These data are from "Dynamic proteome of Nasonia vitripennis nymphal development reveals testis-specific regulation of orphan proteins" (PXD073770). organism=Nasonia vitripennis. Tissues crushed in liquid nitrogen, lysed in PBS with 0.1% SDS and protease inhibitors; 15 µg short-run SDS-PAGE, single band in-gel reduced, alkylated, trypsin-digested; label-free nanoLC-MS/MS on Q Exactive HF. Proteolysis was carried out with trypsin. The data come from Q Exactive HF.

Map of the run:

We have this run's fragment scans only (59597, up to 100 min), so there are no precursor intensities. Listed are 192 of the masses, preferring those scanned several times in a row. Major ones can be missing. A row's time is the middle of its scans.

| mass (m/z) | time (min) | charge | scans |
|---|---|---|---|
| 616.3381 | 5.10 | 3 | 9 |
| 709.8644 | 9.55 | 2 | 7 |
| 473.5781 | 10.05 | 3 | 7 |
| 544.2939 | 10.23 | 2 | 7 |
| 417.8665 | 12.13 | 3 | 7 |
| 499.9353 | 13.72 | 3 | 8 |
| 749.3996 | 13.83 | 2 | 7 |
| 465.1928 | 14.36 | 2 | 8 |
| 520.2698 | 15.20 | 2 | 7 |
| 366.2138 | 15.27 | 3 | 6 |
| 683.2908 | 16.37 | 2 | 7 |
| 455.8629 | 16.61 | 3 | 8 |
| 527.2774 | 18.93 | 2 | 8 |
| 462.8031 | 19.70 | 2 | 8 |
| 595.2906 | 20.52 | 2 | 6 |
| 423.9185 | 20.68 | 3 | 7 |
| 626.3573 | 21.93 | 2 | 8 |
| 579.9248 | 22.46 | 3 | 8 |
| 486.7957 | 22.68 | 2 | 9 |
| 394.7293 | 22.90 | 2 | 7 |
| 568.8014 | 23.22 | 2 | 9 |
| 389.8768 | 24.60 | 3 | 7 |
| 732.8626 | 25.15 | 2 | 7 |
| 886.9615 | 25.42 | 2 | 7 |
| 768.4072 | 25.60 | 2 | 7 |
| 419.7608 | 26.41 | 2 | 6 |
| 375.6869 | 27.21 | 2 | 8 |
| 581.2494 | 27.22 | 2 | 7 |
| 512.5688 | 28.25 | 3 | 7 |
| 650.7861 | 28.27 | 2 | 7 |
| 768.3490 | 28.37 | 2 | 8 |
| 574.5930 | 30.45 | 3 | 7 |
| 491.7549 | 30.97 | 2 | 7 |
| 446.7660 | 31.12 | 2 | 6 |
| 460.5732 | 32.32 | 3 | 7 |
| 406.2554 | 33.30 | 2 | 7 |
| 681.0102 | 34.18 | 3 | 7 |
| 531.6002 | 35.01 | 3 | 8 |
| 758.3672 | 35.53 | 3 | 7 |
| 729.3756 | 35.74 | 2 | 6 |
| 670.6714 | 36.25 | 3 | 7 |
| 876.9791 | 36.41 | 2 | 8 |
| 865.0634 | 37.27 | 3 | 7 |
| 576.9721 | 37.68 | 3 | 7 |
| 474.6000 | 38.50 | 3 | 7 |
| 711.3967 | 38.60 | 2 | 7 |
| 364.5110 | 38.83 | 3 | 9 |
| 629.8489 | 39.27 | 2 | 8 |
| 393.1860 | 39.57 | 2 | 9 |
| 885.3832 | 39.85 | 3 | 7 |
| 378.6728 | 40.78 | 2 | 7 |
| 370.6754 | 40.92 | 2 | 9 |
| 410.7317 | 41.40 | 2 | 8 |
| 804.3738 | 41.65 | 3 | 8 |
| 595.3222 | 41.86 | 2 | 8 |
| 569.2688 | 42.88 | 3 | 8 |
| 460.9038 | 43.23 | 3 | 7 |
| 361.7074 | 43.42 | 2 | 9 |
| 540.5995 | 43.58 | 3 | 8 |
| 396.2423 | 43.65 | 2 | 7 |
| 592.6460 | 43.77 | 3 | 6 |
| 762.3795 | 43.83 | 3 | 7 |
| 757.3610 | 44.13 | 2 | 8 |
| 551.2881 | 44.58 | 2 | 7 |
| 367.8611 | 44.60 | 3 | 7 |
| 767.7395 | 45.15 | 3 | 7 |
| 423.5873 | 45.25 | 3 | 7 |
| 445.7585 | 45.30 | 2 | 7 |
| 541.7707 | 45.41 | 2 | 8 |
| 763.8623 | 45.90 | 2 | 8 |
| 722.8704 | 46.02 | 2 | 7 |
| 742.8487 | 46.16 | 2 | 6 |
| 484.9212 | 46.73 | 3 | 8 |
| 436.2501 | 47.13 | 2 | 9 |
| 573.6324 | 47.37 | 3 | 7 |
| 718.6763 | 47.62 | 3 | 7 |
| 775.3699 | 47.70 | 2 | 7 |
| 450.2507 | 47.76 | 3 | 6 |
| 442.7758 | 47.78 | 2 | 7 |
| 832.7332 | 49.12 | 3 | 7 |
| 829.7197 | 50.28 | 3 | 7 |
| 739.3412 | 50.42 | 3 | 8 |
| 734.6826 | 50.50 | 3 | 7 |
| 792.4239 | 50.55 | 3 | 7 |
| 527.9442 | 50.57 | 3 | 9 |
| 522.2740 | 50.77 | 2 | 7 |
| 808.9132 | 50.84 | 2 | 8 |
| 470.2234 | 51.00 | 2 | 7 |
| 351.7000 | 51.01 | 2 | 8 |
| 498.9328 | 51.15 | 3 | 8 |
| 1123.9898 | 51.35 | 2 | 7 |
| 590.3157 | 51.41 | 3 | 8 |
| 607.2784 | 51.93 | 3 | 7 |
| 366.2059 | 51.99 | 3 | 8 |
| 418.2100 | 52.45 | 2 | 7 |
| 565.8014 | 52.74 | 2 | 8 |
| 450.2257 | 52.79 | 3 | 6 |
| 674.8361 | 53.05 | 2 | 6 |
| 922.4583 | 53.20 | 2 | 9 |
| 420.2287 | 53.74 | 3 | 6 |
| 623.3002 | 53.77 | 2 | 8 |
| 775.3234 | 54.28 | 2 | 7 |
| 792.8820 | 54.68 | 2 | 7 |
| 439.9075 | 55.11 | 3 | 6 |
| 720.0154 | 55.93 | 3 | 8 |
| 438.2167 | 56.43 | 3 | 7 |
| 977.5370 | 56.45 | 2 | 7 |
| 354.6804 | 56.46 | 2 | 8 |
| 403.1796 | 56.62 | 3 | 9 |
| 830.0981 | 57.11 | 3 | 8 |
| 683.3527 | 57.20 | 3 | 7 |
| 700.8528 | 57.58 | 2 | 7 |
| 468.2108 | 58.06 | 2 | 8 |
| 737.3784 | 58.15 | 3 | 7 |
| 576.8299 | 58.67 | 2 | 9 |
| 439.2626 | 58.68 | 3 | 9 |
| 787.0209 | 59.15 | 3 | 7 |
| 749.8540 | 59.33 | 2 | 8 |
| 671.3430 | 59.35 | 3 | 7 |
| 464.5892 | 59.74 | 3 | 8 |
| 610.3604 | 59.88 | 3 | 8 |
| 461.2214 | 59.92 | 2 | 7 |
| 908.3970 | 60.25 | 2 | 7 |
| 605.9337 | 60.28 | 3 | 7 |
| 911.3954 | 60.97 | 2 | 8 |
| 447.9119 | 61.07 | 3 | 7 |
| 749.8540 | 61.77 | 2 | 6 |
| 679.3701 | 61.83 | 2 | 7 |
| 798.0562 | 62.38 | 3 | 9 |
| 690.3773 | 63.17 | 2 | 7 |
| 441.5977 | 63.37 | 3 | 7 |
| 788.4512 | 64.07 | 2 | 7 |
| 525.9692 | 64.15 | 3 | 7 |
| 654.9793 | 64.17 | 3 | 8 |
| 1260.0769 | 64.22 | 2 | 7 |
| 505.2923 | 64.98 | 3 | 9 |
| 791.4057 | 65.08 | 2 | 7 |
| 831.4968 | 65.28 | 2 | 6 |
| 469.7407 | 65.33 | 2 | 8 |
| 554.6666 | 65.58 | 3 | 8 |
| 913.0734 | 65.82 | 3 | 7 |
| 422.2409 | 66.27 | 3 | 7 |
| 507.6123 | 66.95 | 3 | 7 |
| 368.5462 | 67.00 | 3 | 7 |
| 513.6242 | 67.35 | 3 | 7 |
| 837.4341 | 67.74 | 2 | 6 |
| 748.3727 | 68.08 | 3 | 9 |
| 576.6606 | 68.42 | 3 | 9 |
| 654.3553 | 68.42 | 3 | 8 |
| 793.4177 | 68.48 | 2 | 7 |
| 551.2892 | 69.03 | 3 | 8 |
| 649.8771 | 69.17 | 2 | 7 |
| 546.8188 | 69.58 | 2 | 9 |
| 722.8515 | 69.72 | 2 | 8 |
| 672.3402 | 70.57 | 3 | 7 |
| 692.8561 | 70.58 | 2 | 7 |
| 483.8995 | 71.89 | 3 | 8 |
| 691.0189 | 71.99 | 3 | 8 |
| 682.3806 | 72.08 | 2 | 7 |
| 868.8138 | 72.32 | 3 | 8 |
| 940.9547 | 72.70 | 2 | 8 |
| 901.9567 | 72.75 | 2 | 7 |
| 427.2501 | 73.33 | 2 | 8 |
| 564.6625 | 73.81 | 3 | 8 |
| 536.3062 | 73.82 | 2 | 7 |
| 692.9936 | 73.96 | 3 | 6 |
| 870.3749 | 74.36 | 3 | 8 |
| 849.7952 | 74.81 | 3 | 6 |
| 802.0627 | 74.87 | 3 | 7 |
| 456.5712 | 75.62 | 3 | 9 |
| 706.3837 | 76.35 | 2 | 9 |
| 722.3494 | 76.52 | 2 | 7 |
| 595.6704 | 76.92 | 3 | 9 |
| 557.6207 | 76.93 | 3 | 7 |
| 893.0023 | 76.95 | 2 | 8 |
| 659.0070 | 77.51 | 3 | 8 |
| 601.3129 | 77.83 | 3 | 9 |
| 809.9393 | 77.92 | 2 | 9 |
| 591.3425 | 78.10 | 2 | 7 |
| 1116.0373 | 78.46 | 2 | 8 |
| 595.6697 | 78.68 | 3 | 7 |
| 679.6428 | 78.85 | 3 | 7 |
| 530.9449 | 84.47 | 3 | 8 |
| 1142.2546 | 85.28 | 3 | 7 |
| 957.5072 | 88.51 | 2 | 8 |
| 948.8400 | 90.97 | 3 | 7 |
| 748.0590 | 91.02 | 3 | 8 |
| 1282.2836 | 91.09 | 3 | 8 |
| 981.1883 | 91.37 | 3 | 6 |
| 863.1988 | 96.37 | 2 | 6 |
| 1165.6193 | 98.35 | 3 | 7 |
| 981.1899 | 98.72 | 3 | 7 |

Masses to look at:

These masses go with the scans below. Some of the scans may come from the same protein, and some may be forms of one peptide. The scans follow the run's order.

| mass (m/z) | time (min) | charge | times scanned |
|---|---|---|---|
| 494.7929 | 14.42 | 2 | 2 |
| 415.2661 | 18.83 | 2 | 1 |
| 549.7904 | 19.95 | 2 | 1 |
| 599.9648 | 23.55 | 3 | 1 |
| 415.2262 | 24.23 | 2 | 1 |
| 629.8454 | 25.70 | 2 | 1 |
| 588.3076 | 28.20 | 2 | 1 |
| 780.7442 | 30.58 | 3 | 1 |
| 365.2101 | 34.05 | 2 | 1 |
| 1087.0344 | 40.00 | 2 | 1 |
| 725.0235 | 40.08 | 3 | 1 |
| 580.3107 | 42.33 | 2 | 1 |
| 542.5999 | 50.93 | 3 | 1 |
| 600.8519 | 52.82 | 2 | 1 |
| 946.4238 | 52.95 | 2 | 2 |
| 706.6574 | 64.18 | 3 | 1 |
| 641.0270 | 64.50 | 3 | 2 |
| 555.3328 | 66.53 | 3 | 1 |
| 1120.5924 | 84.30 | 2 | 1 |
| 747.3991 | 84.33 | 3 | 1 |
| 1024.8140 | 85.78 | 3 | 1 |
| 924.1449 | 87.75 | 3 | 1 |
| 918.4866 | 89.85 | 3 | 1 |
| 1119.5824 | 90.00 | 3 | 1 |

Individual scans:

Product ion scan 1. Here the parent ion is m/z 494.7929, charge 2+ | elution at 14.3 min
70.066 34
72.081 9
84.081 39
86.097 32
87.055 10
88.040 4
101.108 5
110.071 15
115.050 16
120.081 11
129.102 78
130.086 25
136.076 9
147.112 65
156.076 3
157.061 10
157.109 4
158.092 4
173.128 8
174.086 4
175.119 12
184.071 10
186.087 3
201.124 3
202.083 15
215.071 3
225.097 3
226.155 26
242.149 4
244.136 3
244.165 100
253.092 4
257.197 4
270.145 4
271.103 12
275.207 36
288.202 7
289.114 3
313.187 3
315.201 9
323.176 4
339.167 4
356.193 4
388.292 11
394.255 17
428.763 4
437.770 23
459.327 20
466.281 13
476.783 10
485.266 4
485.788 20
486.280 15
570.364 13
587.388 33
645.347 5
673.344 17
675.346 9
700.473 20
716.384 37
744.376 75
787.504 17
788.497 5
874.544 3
Peak assignments: {"y1 +K": 147.11, "y2 +K": 275.21, "y3 +I": 388.29, "y4 +A": 459.33, "y5 +Q": 587.39, "y6 +L": 700.47, "y7 +S": 787.50, "y7++": 394.26, "y8 +S": 874.54, "y8++": 437.77, "y9++ +G": 466.28, "b2 +GG": 115.05, "b3 +S": 202.08, "b4 +S": 289.11, "y1-H2O": 129.10, "y1-NH3": 130.09, "y2-H2O": 257.20, "y5-NH3": 570.36, "y8-H2O++": 428.76, "b3-H2O": 184.07, "b4-H2O": 271.10, "a2": 87.06, "a3": 174.09, "p-H2O++": 485.79, "p-NH3++": 486.28, "int SL-CO": 173.13, "int SL": 201.12, "int LQ": 242.15, "int LQA": 313.19, "immonium K-NH3": 84.08, "immonium L/I": 86.10, "immonium K": 101.11}
Putative peptide: GGSSLQAIKK, firm, 99%

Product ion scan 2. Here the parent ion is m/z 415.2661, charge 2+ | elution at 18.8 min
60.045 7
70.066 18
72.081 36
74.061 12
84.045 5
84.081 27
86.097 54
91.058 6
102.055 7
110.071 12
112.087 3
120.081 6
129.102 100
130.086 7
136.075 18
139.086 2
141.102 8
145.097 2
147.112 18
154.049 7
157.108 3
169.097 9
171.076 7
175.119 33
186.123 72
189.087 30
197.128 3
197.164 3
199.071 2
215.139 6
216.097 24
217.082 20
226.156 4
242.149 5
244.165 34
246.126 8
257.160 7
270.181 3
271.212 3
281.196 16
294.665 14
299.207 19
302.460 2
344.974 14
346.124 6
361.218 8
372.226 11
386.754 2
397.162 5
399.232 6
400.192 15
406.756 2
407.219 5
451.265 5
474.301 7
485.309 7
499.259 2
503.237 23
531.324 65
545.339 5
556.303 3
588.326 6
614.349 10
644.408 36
Peak assignments: {"y1 +R": 175.12, "y3 +VS": 361.22, "y4 +I": 474.30, "y5 +G": 531.32, "y6 +I": 644.41, "y7++ +K": 386.75, "b2 +GK": 186.12, "b3 +I": 299.21, "y1-H2O": 157.11, "y5-H2O++": 257.16, "b2-NH3": 169.10, "b3-H2O": 281.20, "b5-H2O++": 226.16, "a3": 271.21, "p-NH3++": 406.76, "int GIV": 270.18, "immonium S": 60.05, "immonium V": 72.08, "immonium K-NH3": 84.08, "immonium L/I": 86.10, "immonium R-NH3": 112.09}
Putative peptide: GKIGIVSR, firm, 99%

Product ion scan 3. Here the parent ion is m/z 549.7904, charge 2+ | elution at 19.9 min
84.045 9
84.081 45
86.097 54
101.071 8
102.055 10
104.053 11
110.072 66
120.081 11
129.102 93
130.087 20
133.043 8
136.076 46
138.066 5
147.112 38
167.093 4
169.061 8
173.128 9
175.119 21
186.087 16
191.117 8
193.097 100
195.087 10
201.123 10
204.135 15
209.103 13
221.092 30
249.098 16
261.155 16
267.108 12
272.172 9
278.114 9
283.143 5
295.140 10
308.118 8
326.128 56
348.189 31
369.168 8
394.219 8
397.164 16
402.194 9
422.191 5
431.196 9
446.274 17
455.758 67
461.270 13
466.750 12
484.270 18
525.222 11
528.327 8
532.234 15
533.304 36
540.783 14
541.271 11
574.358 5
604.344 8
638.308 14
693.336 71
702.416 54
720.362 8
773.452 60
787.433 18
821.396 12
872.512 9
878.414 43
Peak assignments: {"y1 +K": 147.11, "y2 +G": 204.14, "y3 +G": 261.16, "y4 +S": 348.19, "y5 +I": 461.27, "y6 +I": 574.36, "y8 +GA": 702.42, "y9 +A": 773.45, "y10++ +H": 455.76, "y11++ +G": 484.27, "b3 +MGH": 326.13, "b4 +A": 397.16, "b6 +GA": 525.22, "b7 +I": 638.31, "y1-H2O": 129.10, "y1-NH3": 130.09, "b3-H2O": 308.12, "a4": 369.17, "p-H2O++": 540.78, "p-NH3++": 541.27, "int GH-CO": 167.09, "int IS-CO": 173.13, "int GH": 195.09, "int IS": 201.12, "int HA": 209.10, "immonium K-NH3": 84.08, "immonium L/I": 86.10, "immonium M": 104.05, "immonium H": 110.07}
Putative peptide: MGHAGAIISGGK, firm, 99%
Looks chimeric with: GYGQC[+57.0215]SGTIR (2+), giving y1 175.12, b2 221.09, b3 278.11, y4 446.27, y5 533.30, y6 693.34, y7 821.40, y8 878.41

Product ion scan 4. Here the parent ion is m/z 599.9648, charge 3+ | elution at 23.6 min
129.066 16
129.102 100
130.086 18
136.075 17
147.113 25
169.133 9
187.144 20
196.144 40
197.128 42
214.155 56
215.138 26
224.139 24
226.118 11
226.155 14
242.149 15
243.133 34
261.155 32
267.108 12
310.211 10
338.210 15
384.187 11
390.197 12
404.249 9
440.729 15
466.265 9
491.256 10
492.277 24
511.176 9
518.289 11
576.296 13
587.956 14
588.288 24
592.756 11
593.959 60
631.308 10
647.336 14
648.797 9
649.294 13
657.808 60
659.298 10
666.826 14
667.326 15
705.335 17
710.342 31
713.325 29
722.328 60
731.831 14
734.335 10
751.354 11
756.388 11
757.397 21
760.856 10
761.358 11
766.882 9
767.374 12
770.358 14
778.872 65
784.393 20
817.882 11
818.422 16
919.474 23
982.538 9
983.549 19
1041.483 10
Peak assignments: {"y1 +K": 147.11, "y2 +N": 261.16, "y3 +E": 390.20, "y4 +K": 518.29, "y5 +E": 647.34, "y6 +H": 784.39, "y8 +QE": 1041.48, "y10++ +IC[+57.0215]": 657.81, "y11++ +E": 722.33, "y12++ +I": 778.87, "b2 +QI": 242.15, "b6": 757.40, "y1-H2O": 129.10, "y1-NH3": 130.09, "y6-NH3": 767.37, "y6-NH3++": 384.19, "y9-NH3++": 592.76, "y10-H2O++": 648.80, "y10-NH3++": 649.29, "y11-H2O++": 713.33, "y12-NH3++": 770.36, "b2-H2O": 224.14, "b3-NH3": 338.21, "b4-H2O": 466.27, "b12-NH3++": 760.86, "b13-NH3++": 817.88, "a2": 214.16, "p-H2O+++": 593.96, "int IE-CO": 215.14, "int IE": 243.13, "int EH": 267.11, "b12-NH3++ isotope": 761.36}
Putative peptide: QIIEIC[+57.0215]QEHEKENK, firm, 99%

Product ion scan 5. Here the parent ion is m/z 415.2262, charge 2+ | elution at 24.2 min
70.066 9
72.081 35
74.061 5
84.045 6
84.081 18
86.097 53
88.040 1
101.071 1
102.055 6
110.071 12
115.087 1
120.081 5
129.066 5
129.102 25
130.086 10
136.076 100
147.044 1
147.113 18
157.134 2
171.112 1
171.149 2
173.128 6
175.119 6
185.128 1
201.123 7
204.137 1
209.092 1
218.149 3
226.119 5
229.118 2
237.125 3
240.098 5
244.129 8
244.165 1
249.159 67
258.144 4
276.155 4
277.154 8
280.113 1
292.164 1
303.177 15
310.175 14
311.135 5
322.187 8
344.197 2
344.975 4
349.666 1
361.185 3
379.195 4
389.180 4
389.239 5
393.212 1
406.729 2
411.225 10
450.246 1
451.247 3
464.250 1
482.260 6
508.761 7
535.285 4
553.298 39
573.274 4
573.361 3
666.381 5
Peak assignments: {"y1 +K": 147.11, "y2 +Y": 310.18, "y3 +T": 411.23, "y4 +A": 482.26, "y5 +A": 553.30, "y6 +I": 666.38, "b2 +YI": 277.15, "y1-H2O": 129.10, "y1-NH3": 130.09, "y2-H2O": 292.16, "y3-H2O": 393.21, "y4-H2O": 464.25, "y5-H2O": 535.29, "a2": 249.16, "int IA-CO": 157.13, "int IA": 185.13, "int AAT-H2O": 226.12, "int AAT": 244.13, "immonium T": 74.06, "immonium K-NH3": 84.08, "immonium L/I": 86.10, "immonium Y": 136.08}
Putative peptide: YIAATYK, firm, 99%

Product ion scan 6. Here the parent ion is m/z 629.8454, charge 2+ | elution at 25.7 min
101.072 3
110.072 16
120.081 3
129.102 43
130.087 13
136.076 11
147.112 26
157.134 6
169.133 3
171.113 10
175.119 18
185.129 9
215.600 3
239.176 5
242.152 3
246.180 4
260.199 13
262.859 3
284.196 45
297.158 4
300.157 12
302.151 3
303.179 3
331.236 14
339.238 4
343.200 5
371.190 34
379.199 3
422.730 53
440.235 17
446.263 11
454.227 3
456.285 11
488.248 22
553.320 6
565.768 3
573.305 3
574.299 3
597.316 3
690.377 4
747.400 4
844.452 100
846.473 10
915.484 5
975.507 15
Peak assignments: {"y1 +R": 175.12, "y2 +Q": 303.18, "y3 +H": 440.24, "y4 +I": 553.32, "y5 +H": 690.38, "y6 +G": 747.40, "y7 +P": 844.45, "y7++": 422.73, "y8++ +M": 488.25, "y10++ +GI": 573.31, "b2 +IG": 171.11, "b3 +I": 284.20, "int GIM": 302.15, "immonium Q": 101.07, "immonium H": 110.07}
Putative peptide: IGIMPGHIHQR, firm, 99%

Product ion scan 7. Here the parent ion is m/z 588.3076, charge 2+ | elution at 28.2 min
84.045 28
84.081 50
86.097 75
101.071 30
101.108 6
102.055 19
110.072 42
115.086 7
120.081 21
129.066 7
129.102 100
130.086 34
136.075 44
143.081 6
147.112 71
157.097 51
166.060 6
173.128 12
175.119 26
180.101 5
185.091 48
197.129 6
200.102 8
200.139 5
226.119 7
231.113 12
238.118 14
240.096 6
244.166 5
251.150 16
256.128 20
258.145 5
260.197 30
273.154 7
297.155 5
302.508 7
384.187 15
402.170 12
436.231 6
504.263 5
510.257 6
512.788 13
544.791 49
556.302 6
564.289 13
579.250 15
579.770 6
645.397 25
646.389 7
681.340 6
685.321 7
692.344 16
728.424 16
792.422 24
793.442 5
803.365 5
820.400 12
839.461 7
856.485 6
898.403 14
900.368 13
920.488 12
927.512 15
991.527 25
Peak assignments: {"y1 +K": 147.11, "y2 +L": 260.20, "y6": 645.40, "y7 +M[+15.9949]": 792.42, "y8 +Q": 920.49, "y9 +A": 991.53, "y10++ +P": 544.79, "b2 +SP": 185.09, "b3 +A": 256.13, "b4 +Q": 384.19, "y1-H2O": 129.10, "y1-NH3": 130.09, "y7-CH4SO": 728.42, "y8-CH4SO": 856.49, "y10-CH4SO++": 512.79, "b3-H2O": 238.12, "b9-H2O": 898.40, "a2": 157.10, "int AQ": 200.10, "int PAQ": 297.16, "immonium Q-NH3": 84.05, "immonium K-NH3": 84.08, "immonium L/I": 86.10, "immonium Q": 101.07, "immonium K": 101.11}
Putative peptide: SPAQM[+15.9949]GNTLLK, firm, 99%

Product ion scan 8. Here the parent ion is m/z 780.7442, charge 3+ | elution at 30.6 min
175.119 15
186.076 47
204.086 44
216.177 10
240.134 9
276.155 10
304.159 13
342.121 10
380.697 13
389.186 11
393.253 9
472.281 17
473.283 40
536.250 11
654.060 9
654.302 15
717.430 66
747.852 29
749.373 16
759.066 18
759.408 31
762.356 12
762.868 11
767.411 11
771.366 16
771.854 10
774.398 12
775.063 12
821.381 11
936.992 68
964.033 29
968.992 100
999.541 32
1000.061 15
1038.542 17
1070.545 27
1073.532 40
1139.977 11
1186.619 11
Peak assignments: {"y2 +EK": 276.16, "y11": 1186.62, "y20++": 964.03, "y21++ +A": 999.54, "b3 +M[+15.9949]GH": 342.12, "b7": 654.30, "b17++": 762.87, "b8-H2O": 749.37, "p-H2O+++": 774.40}
Putative peptide: M[+15.9949]GHAGAIISGGKGGAQDKINALEK isolated at M+1, good, 90%

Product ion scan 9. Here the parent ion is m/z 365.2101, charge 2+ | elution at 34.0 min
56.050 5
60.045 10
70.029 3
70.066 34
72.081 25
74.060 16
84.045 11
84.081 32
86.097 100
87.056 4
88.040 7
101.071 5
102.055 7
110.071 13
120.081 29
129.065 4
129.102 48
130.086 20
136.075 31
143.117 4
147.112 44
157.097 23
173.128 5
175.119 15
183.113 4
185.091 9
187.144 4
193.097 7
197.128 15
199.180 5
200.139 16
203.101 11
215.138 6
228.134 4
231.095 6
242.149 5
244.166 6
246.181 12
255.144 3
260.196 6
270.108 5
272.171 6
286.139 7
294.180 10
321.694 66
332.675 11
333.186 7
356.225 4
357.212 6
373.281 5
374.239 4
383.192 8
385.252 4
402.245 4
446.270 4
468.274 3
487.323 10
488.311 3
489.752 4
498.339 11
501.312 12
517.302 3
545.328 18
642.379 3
Peak assignments: {"y1 +K": 147.11, "y2 +L": 260.20, "y3 +L": 373.28, "y4 +D": 488.31, "y5 +G": 545.33, "y6 +P": 642.38, "y6++": 321.69, "b2 +SP": 185.09, "y1-H2O": 129.10, "y1-NH3": 130.09, "a1": 60.05, "a2": 157.10, "int PGD": 270.11, "int GDL": 286.14, "int PGDL": 383.19, "immonium P": 70.07, "immonium K-NH3": 84.08, "immonium L/I": 86.10, "immonium D": 88.04}
Putative peptide: SPGDLLK, firm, 99%

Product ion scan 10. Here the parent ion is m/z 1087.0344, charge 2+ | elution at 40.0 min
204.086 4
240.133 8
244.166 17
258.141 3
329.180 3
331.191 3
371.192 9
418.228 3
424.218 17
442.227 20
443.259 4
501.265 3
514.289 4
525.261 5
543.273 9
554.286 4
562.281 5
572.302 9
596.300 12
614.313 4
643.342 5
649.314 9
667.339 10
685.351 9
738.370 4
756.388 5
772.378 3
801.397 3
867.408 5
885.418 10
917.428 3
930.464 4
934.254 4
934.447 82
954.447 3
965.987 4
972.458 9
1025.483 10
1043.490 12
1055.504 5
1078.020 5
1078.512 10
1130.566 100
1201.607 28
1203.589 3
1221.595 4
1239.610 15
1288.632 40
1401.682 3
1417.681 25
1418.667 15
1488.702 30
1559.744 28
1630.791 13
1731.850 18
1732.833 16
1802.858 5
Peak assignments: {"y2 +PK": 244.17, "y4 +SS": 418.23, "y6 +GS": 562.28, "y7 +S": 649.31, "y10 +PST": 934.45, "y12 +PV": 1130.57, "y13 +A": 1201.61, "y14 +S": 1288.63, "y15 +E": 1417.68, "y16 +A": 1488.70, "y17 +A": 1559.74, "y18 +A": 1630.79, "y19 +T": 1731.85, "y20 +A": 1802.86, "y21++ +K": 965.99, "b3 +[+42.0106]-AEK": 371.19, "b4 +A": 442.23, "b5 +T": 543.27, "b6 +A": 614.31, "b7 +A": 685.35, "b8 +A": 756.39, "b9 +E": 885.42, "b10 +S": 972.46, "b11 +A": 1043.49, "b13 +PV": 1239.61, "y10-NH3": 917.43, "b4-H2O": 424.22, "b5-H2O": 525.26, "b6-H2O": 596.30, "b7-H2O": 667.34, "b8-H2O": 738.37, "b9-H2O": 867.41, "b10-H2O": 954.45, "b11-H2O": 1025.48, "b13-H2O": 1221.60, "p-H2O++": 1078.02, "p-NH3++": 1078.51, "int EKA": 329.18}
Putative peptide: [+42.0106]-AEKATAAAESAPVPSTSGSSSPK, firm, 99%

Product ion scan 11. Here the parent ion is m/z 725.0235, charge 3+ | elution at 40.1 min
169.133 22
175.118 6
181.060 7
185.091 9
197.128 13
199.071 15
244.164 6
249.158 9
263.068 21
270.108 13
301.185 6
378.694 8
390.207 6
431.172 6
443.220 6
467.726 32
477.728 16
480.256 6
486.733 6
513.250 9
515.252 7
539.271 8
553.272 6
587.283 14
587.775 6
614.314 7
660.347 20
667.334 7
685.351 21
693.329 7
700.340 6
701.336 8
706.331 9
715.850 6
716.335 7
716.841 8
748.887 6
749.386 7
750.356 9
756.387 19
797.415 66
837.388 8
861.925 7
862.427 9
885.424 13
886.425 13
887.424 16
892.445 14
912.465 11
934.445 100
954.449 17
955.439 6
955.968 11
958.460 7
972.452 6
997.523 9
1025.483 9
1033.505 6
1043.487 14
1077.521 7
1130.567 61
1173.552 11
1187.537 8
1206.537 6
Same neutral mass as scan 10, at another charge and at about the same time. The peaks in common include that scan's b7, b8, b9, b10, b11, y2, y10 and y12.
Peak assignments: {"y2 +PK": 244.16, "y8": 750.36, "y9 +S": 837.39, "y10 +P": 934.45, "y10++": 467.73, "y11 +V": 1033.51, "y12 +P": 1130.57, "b6": 614.31, "b7 +A": 685.35, "b8 +A": 756.39, "b8++": 378.69, "b9 +E": 885.42, "b9++": 443.22, "b10 +S": 972.45, "b10++": 486.73, "b11 +A": 1043.49, "y15-H2O++": 700.34, "b7-H2O": 667.33, "b10-H2O": 954.45, "b10-NH3": 955.44, "b10-H2O++": 477.73, "b11-H2O": 1025.48, "b11-H2O++": 513.25, "int PV-CO": 169.13, "int PS": 185.09, "int PV": 197.13, "int KAT": 301.19, "b9 isotope": 886.43}
Putative peptide: [+42.0106]-AEKATAAAESAPVPSTSGSSSPK, firm, 99%

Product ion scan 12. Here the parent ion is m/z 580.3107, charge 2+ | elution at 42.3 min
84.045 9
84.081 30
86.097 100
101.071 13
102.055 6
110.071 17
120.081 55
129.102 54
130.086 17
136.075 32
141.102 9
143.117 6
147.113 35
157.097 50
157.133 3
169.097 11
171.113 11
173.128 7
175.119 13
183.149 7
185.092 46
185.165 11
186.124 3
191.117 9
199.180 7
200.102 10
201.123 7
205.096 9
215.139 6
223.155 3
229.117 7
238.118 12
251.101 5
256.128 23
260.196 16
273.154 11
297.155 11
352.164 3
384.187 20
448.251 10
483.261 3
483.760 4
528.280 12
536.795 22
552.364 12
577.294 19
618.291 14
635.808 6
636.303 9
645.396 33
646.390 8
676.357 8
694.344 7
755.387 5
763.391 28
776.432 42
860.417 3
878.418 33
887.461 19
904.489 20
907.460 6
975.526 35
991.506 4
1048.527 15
Compared with scan 7, this peptide measures about 15.99 Da lighter. Shared peaks include that scan's b2, b3, b4, y1, y2 and y6. Shifted by that mass, divided by the ion's charge: that scan's y7 to 776.43, y8 to 904.49, y9 to 975.53, y10++ to 536.80.
Peak assignments: {"y1 +K": 147.11, "y2 +L": 260.20, "y6": 645.40, "y7 +M": 776.43, "y8 +Q": 904.49, "y9 +A": 975.53, "y10++ +P": 536.80, "b2 +SP": 185.09, "b3 +A": 256.13, "b4 +Q": 384.19, "y1-H2O": 129.10, "y1-NH3": 130.09, "y8-NH3": 887.46, "y10-NH3++": 528.28, "b3-H2O": 238.12, "a2": 157.10, "int PA-CO": 141.10, "int PA": 169.10, "int AQ": 200.10, "int TL": 215.14, "int PAQ": 297.16, "immonium Q-NH3": 84.05, "immonium K-NH3": 84.08, "immonium L/I": 86.10, "immonium Q": 101.07}
Putative peptide: SPAQMGNTLLK, firm, 99%

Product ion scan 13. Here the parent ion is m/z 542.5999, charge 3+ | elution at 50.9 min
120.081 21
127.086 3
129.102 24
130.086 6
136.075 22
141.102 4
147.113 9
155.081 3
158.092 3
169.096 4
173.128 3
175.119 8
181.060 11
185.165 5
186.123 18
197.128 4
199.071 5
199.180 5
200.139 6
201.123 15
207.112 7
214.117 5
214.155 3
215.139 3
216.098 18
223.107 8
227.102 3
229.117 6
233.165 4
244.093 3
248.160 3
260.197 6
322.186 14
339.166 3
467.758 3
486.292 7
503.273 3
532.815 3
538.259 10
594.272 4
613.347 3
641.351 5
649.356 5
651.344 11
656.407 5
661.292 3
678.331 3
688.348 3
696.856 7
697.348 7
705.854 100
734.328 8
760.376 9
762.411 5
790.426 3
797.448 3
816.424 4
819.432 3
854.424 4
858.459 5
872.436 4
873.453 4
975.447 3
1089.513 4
Peak assignments: {"y1 +R": 175.12, "y2 +F": 322.19, "y4 +SE": 538.26, "y5 +L": 651.34, "y11++": 705.85, "b2 +SQ": 216.10, "b8": 975.45, "y1-NH3": 158.09, "y11-H2O++": 696.86, "y11-NH3++": 697.35, "b2-NH3": 199.07, "int LS-CO": 173.13, "int LS": 201.12, "int PE": 227.10, "int PERDY": 661.29, "immonium F": 120.08, "immonium Y": 136.08}
Putative peptide: SQPERDYVLSEFR, good, 90%

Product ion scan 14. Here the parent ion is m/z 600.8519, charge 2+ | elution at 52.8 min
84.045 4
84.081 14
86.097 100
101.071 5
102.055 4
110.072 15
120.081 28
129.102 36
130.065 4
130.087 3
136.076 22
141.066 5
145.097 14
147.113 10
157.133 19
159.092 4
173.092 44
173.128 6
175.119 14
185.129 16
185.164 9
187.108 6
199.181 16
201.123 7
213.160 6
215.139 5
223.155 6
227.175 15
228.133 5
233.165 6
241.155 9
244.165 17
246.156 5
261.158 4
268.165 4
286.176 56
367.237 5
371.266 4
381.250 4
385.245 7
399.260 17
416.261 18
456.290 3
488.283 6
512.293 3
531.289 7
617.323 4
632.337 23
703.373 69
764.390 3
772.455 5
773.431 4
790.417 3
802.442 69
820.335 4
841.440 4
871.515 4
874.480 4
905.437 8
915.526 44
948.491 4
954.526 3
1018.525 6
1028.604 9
Peak assignments: {"y1 +R": 175.12, "y2 +A": 246.16, "y4 +VA": 416.26, "y5 +D": 531.29, "y6 +T": 632.34, "y7 +A": 703.37, "y8 +V": 802.44, "y9 +L": 915.53, "y10 +I": 1028.60, "b2 +TA": 173.09, "b3 +I": 286.18, "b4 +L": 399.26, "b3-H2O": 268.17, "b4-H2O": 381.25, "a2": 145.10, "a4": 371.27, "int AI-CO": 157.13, "int AI": 185.13, "int LV-CO": 185.16, "int IL-CO": 199.18, "int LV": 213.16, "int IL": 227.18, "int LVAT": 385.25, "immonium L/I": 86.10}
Putative peptide: TAILVATDVAAR, firm, 99%

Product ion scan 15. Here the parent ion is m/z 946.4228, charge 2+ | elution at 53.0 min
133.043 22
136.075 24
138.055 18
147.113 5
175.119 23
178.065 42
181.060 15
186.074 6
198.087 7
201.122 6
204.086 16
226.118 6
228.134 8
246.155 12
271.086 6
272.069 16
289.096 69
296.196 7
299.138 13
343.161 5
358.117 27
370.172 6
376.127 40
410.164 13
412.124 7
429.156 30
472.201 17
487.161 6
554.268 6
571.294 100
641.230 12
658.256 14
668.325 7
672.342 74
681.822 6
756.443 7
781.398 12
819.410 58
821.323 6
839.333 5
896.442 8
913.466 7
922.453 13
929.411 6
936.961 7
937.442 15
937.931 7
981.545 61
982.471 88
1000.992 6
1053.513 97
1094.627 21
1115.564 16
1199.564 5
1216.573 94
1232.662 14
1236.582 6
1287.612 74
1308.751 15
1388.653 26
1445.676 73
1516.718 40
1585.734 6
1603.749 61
Peak assignments: {"y1 +R": 175.12, "y2 +A": 246.16, "y5 +PNN": 571.29, "y6 +T": 672.34, "y7 +F": 819.41, "y8 +Y": 982.47, "y9 +A": 1053.51, "y10 +Y": 1216.57, "y11 +A": 1287.61, "y12 +T": 1388.65, "y13 +G": 1445.68, "y14 +A": 1516.72, "y15 +S": 1603.75, "b2 +C[+57.0215]Q": 289.10, "b3 +S": 376.13, "b8": 839.33, "y5-NH3": 554.27, "y15-H2O": 1585.73, "b2-H2O": 271.09, "b2-NH3": 272.07, "b3-H2O": 358.12, "b4-H2O": 429.16, "b5-NH3": 487.16, "b7-H2O": 658.26, "b8-H2O": 821.32, "a1": 133.04, "immonium Y": 136.08}
Putative peptide: C[+57.0215]QSAGTAYAYFTPNNAR, firm, 99%

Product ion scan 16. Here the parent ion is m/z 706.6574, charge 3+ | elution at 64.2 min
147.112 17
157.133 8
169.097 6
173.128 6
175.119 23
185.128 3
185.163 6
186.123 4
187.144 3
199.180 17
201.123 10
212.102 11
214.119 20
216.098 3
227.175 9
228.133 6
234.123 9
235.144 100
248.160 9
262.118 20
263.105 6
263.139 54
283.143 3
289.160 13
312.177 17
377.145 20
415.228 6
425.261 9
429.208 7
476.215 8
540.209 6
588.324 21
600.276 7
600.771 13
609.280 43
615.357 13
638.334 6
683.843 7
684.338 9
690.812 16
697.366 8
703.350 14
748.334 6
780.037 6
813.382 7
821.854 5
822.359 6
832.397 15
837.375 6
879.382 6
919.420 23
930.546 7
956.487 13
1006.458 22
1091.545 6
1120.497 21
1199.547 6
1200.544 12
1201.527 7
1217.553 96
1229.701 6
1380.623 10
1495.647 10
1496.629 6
Peak assignments: {"y1 +R": 175.12, "y2 +H": 312.18, "y3 +I": 425.26, "y4 +Y": 588.32, "y5 +D": 703.35, "y6 +E": 832.40, "y7 +S": 919.42, "y8 +S": 1006.46, "y9 +N": 1120.50, "y10 +P": 1217.55, "y10++": 609.28, "y11 +Y": 1380.62, "y11++": 690.81, "y12 +D": 1495.65, "y12++": 748.33, "y13++ +F": 821.85, "b2 +YV": 263.14, "b10": 1199.55, "y10-H2O++": 600.28, "y10-NH3++": 600.77, "a2": 235.14, "int VN-CO": 186.12, "int PN": 212.10, "int VN": 214.12, "int NF-CO": 234.12, "int NF": 262.12, "int NFD": 377.15, "int VNFD": 476.22, "int NFDY": 540.21, "y13++ isotope": 822.36}
Putative peptide: YVVNFDYPNSSEDYIHR, firm, 99%

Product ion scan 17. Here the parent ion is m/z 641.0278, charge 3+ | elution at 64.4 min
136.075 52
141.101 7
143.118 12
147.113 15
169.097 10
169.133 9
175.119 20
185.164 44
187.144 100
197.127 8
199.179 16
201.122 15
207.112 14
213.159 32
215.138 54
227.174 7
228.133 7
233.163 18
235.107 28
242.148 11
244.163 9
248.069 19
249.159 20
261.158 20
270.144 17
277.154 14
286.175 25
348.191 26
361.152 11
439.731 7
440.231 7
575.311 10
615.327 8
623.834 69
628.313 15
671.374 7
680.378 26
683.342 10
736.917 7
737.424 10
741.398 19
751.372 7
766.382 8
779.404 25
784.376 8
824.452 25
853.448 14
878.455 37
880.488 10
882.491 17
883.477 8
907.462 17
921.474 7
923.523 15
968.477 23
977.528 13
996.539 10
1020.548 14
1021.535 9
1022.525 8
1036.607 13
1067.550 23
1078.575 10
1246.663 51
Peak assignments: {"y1 +R": 175.12, "y5": 628.31, "y6 +I": 741.40, "y7 +H": 878.46, "y7++": 439.73, "y8 +V": 977.53, "y9 +T": 1078.58, "y10++ +A": 575.31, "y11 +P": 1246.66, "y11++": 623.83, "y12++ +L": 680.38, "y13++ +I": 736.92, "b2 +TL": 215.14, "b3 +A": 286.18, "y11-NH3++": 615.33, "y12-H2O++": 671.37, "b2-H2O": 197.13, "a2": 187.14, "int PA-CO": 141.10, "int PA": 169.10, "int IL-CO": 199.18, "int TV": 201.12, "int AY-CO": 207.11, "int IL": 227.17, "int IN": 228.13, "int AY": 235.11, "int YI-CO": 249.16, "int PAT": 270.14, "int YI": 277.15, "int LAY": 348.19, "immonium Y": 136.08, "y7++ isotope": 440.23, "y13++ isotope": 737.42}
Putative peptide: TLAYILPATVHINNQPR, firm, 99%

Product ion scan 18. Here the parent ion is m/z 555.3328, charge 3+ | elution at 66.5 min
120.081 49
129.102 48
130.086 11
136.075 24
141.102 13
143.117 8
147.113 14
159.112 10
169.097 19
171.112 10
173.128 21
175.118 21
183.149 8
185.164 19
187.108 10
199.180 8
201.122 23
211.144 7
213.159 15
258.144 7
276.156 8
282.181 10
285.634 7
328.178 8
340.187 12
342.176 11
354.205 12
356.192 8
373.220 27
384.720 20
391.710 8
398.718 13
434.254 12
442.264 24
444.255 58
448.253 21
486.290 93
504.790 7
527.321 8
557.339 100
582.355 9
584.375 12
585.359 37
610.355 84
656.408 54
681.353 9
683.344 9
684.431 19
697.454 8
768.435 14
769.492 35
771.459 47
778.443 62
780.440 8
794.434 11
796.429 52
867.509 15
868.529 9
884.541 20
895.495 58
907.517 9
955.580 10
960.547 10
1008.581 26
Peak assignments: {"y1 +R": 175.12, "y3 +PT": 373.22, "y4 +A": 444.26, "y5 +L": 557.34, "y6 +V": 656.41, "y7 +L": 769.49, "b2 +LS": 201.12, "b7": 683.34, "b7++": 342.18, "b8 +I": 796.43, "b8++": 398.72, "b9 +V": 895.50, "b9++": 448.25, "b10 +L": 1008.58, "b10++": 504.79, "y3-NH3": 356.19, "a2": 173.13, "a8": 768.44, "int LAP": 282.18}
Putative peptide: LSRGDGPIVLVLAPTR, firm, 99%
Looks chimeric with: KAELPAPALSVVPLEK (3+), giving y1 147.11, y2 276.16, b4 442.26, y4 486.29, y5 585.36, b6 610.36, y6 684.43, y7 771.46, b8 778.44, y8 884.54, y9 955.58

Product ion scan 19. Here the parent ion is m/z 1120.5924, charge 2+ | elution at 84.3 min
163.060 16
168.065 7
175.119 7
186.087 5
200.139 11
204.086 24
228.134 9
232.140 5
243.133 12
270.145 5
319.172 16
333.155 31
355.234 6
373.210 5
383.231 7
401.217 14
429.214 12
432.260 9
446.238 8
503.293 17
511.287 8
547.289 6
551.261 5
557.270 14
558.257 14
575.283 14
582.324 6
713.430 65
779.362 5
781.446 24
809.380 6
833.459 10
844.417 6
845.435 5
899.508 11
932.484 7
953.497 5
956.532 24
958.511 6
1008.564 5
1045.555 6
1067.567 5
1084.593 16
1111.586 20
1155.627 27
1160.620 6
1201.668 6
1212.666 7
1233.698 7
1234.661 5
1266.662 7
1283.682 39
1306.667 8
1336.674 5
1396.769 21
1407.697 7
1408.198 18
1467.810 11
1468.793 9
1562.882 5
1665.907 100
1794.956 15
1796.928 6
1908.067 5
Peak assignments: {"y1 +R": 175.12, "y2 +G": 232.14, "y3 +S": 319.17, "y4 +L": 432.26, "y5 +A": 503.29, "y7 +PI": 713.43, "y8 +W": 899.51, "y9 +G": 956.53, "y10 +Q": 1084.59, "y11 +A": 1155.63, "y12 +Q": 1283.68, "y13 +I": 1396.77, "y14 +A": 1467.81, "y16 +PT": 1665.91, "y16++": 833.46, "y17 +E": 1794.96, "b2 +QG": 186.09, "b3 +F": 333.16, "b4 +L": 446.24, "b5 +E": 575.28, "b8 +PTA": 844.42, "b4-NH3": 429.21, "b5-H2O": 557.27, "b5-NH3": 558.26, "b10-H2O": 1067.57, "b12-H2O": 1266.66, "a5": 547.29, "p-H2O++": 1111.59, "int LE": 243.13, "int PTA": 270.15, "int PTAI": 383.23, "int PTAIQ": 511.29, "int PTAIQA": 582.32}
Putative peptide: QGFLEPTAIQAQGWPIALSGR, firm, 99%

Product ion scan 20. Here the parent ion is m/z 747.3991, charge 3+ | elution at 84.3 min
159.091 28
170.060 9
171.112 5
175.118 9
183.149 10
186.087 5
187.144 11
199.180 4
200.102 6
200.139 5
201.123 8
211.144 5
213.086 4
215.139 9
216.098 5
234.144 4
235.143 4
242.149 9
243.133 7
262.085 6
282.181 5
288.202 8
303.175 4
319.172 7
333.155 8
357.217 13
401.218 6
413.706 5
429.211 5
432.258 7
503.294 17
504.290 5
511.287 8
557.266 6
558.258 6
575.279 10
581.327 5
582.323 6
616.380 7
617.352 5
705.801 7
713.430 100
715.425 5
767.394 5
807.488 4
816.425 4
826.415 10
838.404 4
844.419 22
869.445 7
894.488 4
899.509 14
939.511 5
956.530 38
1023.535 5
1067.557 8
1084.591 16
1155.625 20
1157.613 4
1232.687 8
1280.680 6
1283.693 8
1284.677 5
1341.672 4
Same neutral mass as scan 19, in a different charge state and at about the same time. Recurring here: that scan's y4, y5, y7, y8, y9, y10, y11 and y12.
Peak assignments: {"y1 +R": 175.12, "y3 +SG": 319.17, "y4 +L": 432.26, "y5 +A": 503.29, "y6 +I": 616.38, "y7 +P": 713.43, "y7++": 357.22, "y8 +W": 899.51, "y9 +G": 956.53, "y10 +Q": 1084.59, "y11 +A": 1155.63, "y12 +Q": 1283.69, "b2 +QG": 186.09, "b3 +F": 333.16, "b5 +LE": 575.28, "b8 +PTA": 844.42, "b13": 1341.67, "b4-NH3": 429.21, "b5-H2O": 557.27, "b5-NH3": 558.26, "b8-H2O": 826.42, "b10-H2O": 1067.56, "a8": 816.43, "int PI-CO": 183.15, "int QA": 200.10, "int LS": 201.12, "int PI": 211.14, "int LE-CO": 215.14, "int IQ": 242.15, "int LE": 243.13, "int PIA": 282.18, "int PTAIQ": 511.29, "int PTAIQA": 582.32, "immonium W": 159.09}
Putative peptide: QGFLEPTAIQAQGWPIALSGR, firm, 99%

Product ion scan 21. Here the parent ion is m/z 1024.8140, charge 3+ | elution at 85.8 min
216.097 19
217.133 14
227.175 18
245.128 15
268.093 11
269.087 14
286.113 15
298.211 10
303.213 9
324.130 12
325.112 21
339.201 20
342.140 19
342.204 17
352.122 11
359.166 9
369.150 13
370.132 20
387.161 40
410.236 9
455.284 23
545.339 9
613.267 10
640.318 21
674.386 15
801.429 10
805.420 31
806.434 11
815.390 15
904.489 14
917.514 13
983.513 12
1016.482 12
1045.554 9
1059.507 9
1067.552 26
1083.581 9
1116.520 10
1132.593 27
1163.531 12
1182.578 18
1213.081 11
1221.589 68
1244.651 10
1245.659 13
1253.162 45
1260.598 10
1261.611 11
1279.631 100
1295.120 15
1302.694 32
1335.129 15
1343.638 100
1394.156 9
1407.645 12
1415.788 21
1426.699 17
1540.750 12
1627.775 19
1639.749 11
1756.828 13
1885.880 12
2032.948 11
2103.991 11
Peak assignments: {"y2 +RK": 303.21, "y4 +EI": 545.34, "y5 +E": 674.39, "y6 +M": 805.42, "y7 +V": 904.49, "y8 +Y": 1067.55, "y9 +D": 1182.58, "y10 +P": 1279.63, "y10++": 640.32, "y11 +F": 1426.70, "y12 +N": 1540.75, "y13 +S": 1627.78, "y14 +E": 1756.83, "y15 +E": 1885.88, "y16 +F": 2032.95, "y17 +A": 2103.99, "y18++ +Q": 1116.52, "y20++ +PI": 1221.59, "y21++ +F": 1295.12, "y22++ +P": 1343.64, "y23++ +T": 1394.16, "b3 +GNN": 286.11, "b4 +T": 387.16, "y10-H2O": 1261.61, "y20-NH3++": 1213.08, "y22-NH3++": 1335.13, "b3-NH3": 269.09, "b4-H2O": 369.15, "b4-NH3": 370.13, "b6-H2O": 613.27, "a4": 359.17, "int NT": 216.10, "int PF-CO": 217.13, "int PF": 245.13, "int PIQ": 339.20, "int PIQA": 410.24}
Putative peptide: GNNTPFPIQAFEESNFPDYVMEEIRK, firm, 99%

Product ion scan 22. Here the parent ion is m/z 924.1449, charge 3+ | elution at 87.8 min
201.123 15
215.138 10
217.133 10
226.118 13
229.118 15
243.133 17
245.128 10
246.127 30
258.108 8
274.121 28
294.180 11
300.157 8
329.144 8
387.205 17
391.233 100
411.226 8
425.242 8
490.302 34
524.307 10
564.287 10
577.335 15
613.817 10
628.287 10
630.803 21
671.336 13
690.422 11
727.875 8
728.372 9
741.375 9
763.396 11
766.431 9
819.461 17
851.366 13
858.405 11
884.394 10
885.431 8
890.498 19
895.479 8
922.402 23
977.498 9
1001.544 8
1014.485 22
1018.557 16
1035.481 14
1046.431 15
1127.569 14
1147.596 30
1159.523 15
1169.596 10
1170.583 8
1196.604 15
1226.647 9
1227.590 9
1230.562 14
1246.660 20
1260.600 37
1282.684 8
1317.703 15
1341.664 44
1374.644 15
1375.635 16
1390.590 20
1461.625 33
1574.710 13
Peak assignments: {"y7": 851.37, "y8 +A": 922.40, "y9 +L": 1035.48, "y11 +PQ": 1260.60, "y11++": 630.80, "y12 +N": 1374.64, "b2 +EL": 243.13, "b11": 1169.60, "b12 +I": 1282.68, "y8-CH4SO": 858.41, "y11-CH4SO": 1196.60, "b4-H2O": 425.24, "b5-H2O": 524.31, "b7-H2O": 766.43, "b8-H2O": 895.48, "a2": 215.14}
Putative peptide: ELISVLEEAGQIINPQLAEM[+15.9949]ANSQR isolated at M+1, good, 90%

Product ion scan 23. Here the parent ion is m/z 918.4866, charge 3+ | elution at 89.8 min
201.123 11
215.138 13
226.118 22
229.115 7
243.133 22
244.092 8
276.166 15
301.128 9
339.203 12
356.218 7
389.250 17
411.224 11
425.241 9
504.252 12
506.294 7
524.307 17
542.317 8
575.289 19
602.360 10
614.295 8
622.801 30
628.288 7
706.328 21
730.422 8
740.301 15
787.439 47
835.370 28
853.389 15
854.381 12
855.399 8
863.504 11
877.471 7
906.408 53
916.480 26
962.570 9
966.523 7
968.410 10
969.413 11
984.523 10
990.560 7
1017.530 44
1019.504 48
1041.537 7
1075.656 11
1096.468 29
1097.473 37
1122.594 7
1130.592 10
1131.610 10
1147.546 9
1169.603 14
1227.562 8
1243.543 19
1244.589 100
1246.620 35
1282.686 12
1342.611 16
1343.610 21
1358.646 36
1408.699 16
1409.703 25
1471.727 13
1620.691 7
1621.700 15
Peak assignments: {"y4": 504.25, "y5 +A": 575.29, "y6 +M": 706.33, "y7 +E": 835.37, "y8 +A": 906.41, "y10 +QL": 1147.55, "y11++ +P": 622.80, "y12 +N": 1358.65, "y13 +I": 1471.73, "b2 +EL": 243.13, "b3 +I": 356.22, "b5 +SV": 542.32, "b9": 984.52, "b10 +G": 1041.54, "b11 +Q": 1169.60, "b12 +I": 1282.69, "y11-NH3++": 614.30, "b4-H2O": 425.24, "b5-H2O": 524.31, "a2": 215.14, "int IS": 201.12, "int PQ": 226.12, "int PQL": 339.20}
Putative peptide: ELISVLEEAGQIINPQLAEMANSQR, good, 90%

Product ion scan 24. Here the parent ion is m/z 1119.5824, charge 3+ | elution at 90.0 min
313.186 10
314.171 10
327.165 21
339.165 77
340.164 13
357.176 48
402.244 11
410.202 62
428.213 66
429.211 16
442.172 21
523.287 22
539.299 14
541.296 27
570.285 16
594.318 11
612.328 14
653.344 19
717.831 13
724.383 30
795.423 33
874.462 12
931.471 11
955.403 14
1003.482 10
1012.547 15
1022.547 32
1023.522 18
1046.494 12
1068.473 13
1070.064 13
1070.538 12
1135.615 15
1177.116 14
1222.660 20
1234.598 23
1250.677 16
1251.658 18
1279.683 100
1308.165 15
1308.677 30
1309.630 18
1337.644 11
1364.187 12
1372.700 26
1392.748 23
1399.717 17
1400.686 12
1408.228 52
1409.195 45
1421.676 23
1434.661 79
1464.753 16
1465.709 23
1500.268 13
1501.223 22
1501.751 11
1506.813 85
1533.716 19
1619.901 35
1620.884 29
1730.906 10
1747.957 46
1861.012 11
Peak assignments: {"y3 +NIR": 402.24, "y4 +H": 539.30, "y5 +N": 653.34, "y6 +A": 724.38, "y7 +A": 795.42, "y9 +NL": 1022.55, "y10 +L": 1135.62, "y11 +S": 1222.66, "y12 +G": 1279.68, "y13 +I": 1392.75, "y14 +N": 1506.81, "y15 +I": 1619.90, "y16 +Q": 1747.96, "y17 +I": 1861.01, "y18++ +Y": 1012.55, "y19++ +D": 1070.06, "y21++ +LT": 1177.12, "y22++ +F": 1250.68, "y23++ +D": 1308.17, "y24++ +E": 1372.70, "y25++ +A": 1408.23, "y26++ +L": 1464.75, "y27++ +A": 1500.27, "b3 +EVQ": 357.18, "b4 +A": 428.21, "b5 +L": 541.30, "b6 +A": 612.33, "b9 +EDF": 1003.48, "y16-NH3": 1730.91, "y24-NH3++": 1364.19, "y25-NH3++": 1399.72, "b3-H2O": 339.17, "b4-H2O": 410.20, "b5-H2O": 523.29, "b6-H2O": 594.32, "int QAL": 313.19, "int LAE": 314.17, "y23++ isotope": 1308.68}
Putative peptide: EVQALAEDFLTDYIQINIGSLNLAANHNIR isolated at M+1, firm, 99%

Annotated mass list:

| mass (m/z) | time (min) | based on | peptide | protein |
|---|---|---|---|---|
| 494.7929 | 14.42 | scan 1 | GGSSLQAIKK | H15 domain-containing protein (A0A7M7GBZ1) |
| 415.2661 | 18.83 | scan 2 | GKIGIVSR | Succinate--CoA ligase [ADP/GDP-forming] subunit alpha, mitochondrial (A0A7M7IVN7) |
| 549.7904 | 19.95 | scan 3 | MGHAGAIISGGK | Succinate--CoA ligase [ADP/GDP-forming] subunit alpha, mitochondrial (A0A7M7IVN7) |
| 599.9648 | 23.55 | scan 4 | QIIEIC[+57.0215]QEHEKENK | RNA helicase (A0A7M7GAH5) |
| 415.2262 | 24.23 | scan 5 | YIAATYK | H15 domain-containing protein (A0A7M7GBZ1) |
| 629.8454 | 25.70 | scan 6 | IGIMPGHIHQR | Succinate--CoA ligase [ADP/GDP-forming] subunit alpha, mitochondrial (A0A7M7IVN7) |
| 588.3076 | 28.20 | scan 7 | SPAQM[+15.9949]GNTLLK | Succinate--CoA ligase [ADP/GDP-forming] subunit alpha, mitochondrial (A0A7M7IVN7) |
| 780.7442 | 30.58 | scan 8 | M[+15.9949]GHAGAIISGGKGGAQDKINALEK isolated at M+1 | Succinate--CoA ligase [ADP/GDP-forming] subunit alpha, mitochondrial (A0A7M7IVN7) |
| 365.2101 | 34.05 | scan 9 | SPGDLLK | RNA helicase (A0A7M7GAH5) |
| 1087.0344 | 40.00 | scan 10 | [+42.0106]-AEKATAAAESAPVPSTSGSSSPK | H15 domain-containing protein (A0A7M7GBZ1) |
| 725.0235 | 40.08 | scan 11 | [+42.0106]-AEKATAAAESAPVPSTSGSSSPK | H15 domain-containing protein (A0A7M7GBZ1) |
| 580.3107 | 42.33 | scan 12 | SPAQMGNTLLK | Succinate--CoA ligase [ADP/GDP-forming] subunit alpha, mitochondrial (A0A7M7IVN7) |
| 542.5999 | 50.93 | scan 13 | SQPERDYVLSEFR | RNA helicase (A0A7M7GAH5) |
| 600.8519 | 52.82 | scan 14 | TAILVATDVAAR | RNA helicase (A0A7M7GAH5) |
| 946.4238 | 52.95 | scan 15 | C[+57.0215]QSAGTAYAYFTPNNAR | RNA helicase (A0A7M7GAH5) |
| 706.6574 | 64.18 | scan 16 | YVVNFDYPNSSEDYIHR | RNA helicase (A0A7M7GAH5) |
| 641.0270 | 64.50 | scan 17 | TLAYILPATVHINNQPR | RNA helicase (A0A7M7GAH5) |
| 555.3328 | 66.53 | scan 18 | LSRGDGPIVLVLAPTR | RNA helicase (A0A7M7GAH5) |
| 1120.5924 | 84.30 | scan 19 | QGFLEPTAIQAQGWPIALSGR | RNA helicase (A0A7M7GAH5) |
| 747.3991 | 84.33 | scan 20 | QGFLEPTAIQAQGWPIALSGR | RNA helicase (A0A7M7GAH5) |
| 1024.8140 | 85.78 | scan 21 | GNNTPFPIQAFEESNFPDYVMEEIRK | RNA helicase (A0A7M7GAH5) |
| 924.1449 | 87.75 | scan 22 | ELISVLEEAGQIINPQLAEM[+15.9949]ANSQR isolated at M+1 | RNA helicase (A0A7M7GAH5) |
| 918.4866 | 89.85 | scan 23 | ELISVLEEAGQIINPQLAEMANSQR | RNA helicase (A0A7M7GAH5) |
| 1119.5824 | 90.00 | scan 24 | EVQALAEDFLTDYIQINIGSLNLAANHNIR isolated at M+1 | RNA helicase (A0A7M7GAH5) |

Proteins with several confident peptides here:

- Scans 1, 5, 10 and 11: 3 peptides of H15 domain-containing protein (100120749, A0A7M7GBZ1). These scans cover residues 2-24 and 60-76 of its 240 residues.
- Scans 2, 3, 6, 7, 8 and 12: 5 peptides of Succinate--CoA ligase [ADP/GDP-forming] subunit alpha, mitochondrial (A0A7M7IVN7). These scans cover residues 168-186, 282-305 and 313-323 of its 331 residues.
- Scans 4, 9, 13, 14, 15, 16, 17, 18, 19, 20, 21, 22, 23 and 24: 12 peptides of RNA helicase (100121811, A0A7M7GAH5). These scans cover residues 55-61, 105-151, 164-196, 304-347, 395-407, 411-422, 431-447, 454-470 and 474-498 of its 777 residues.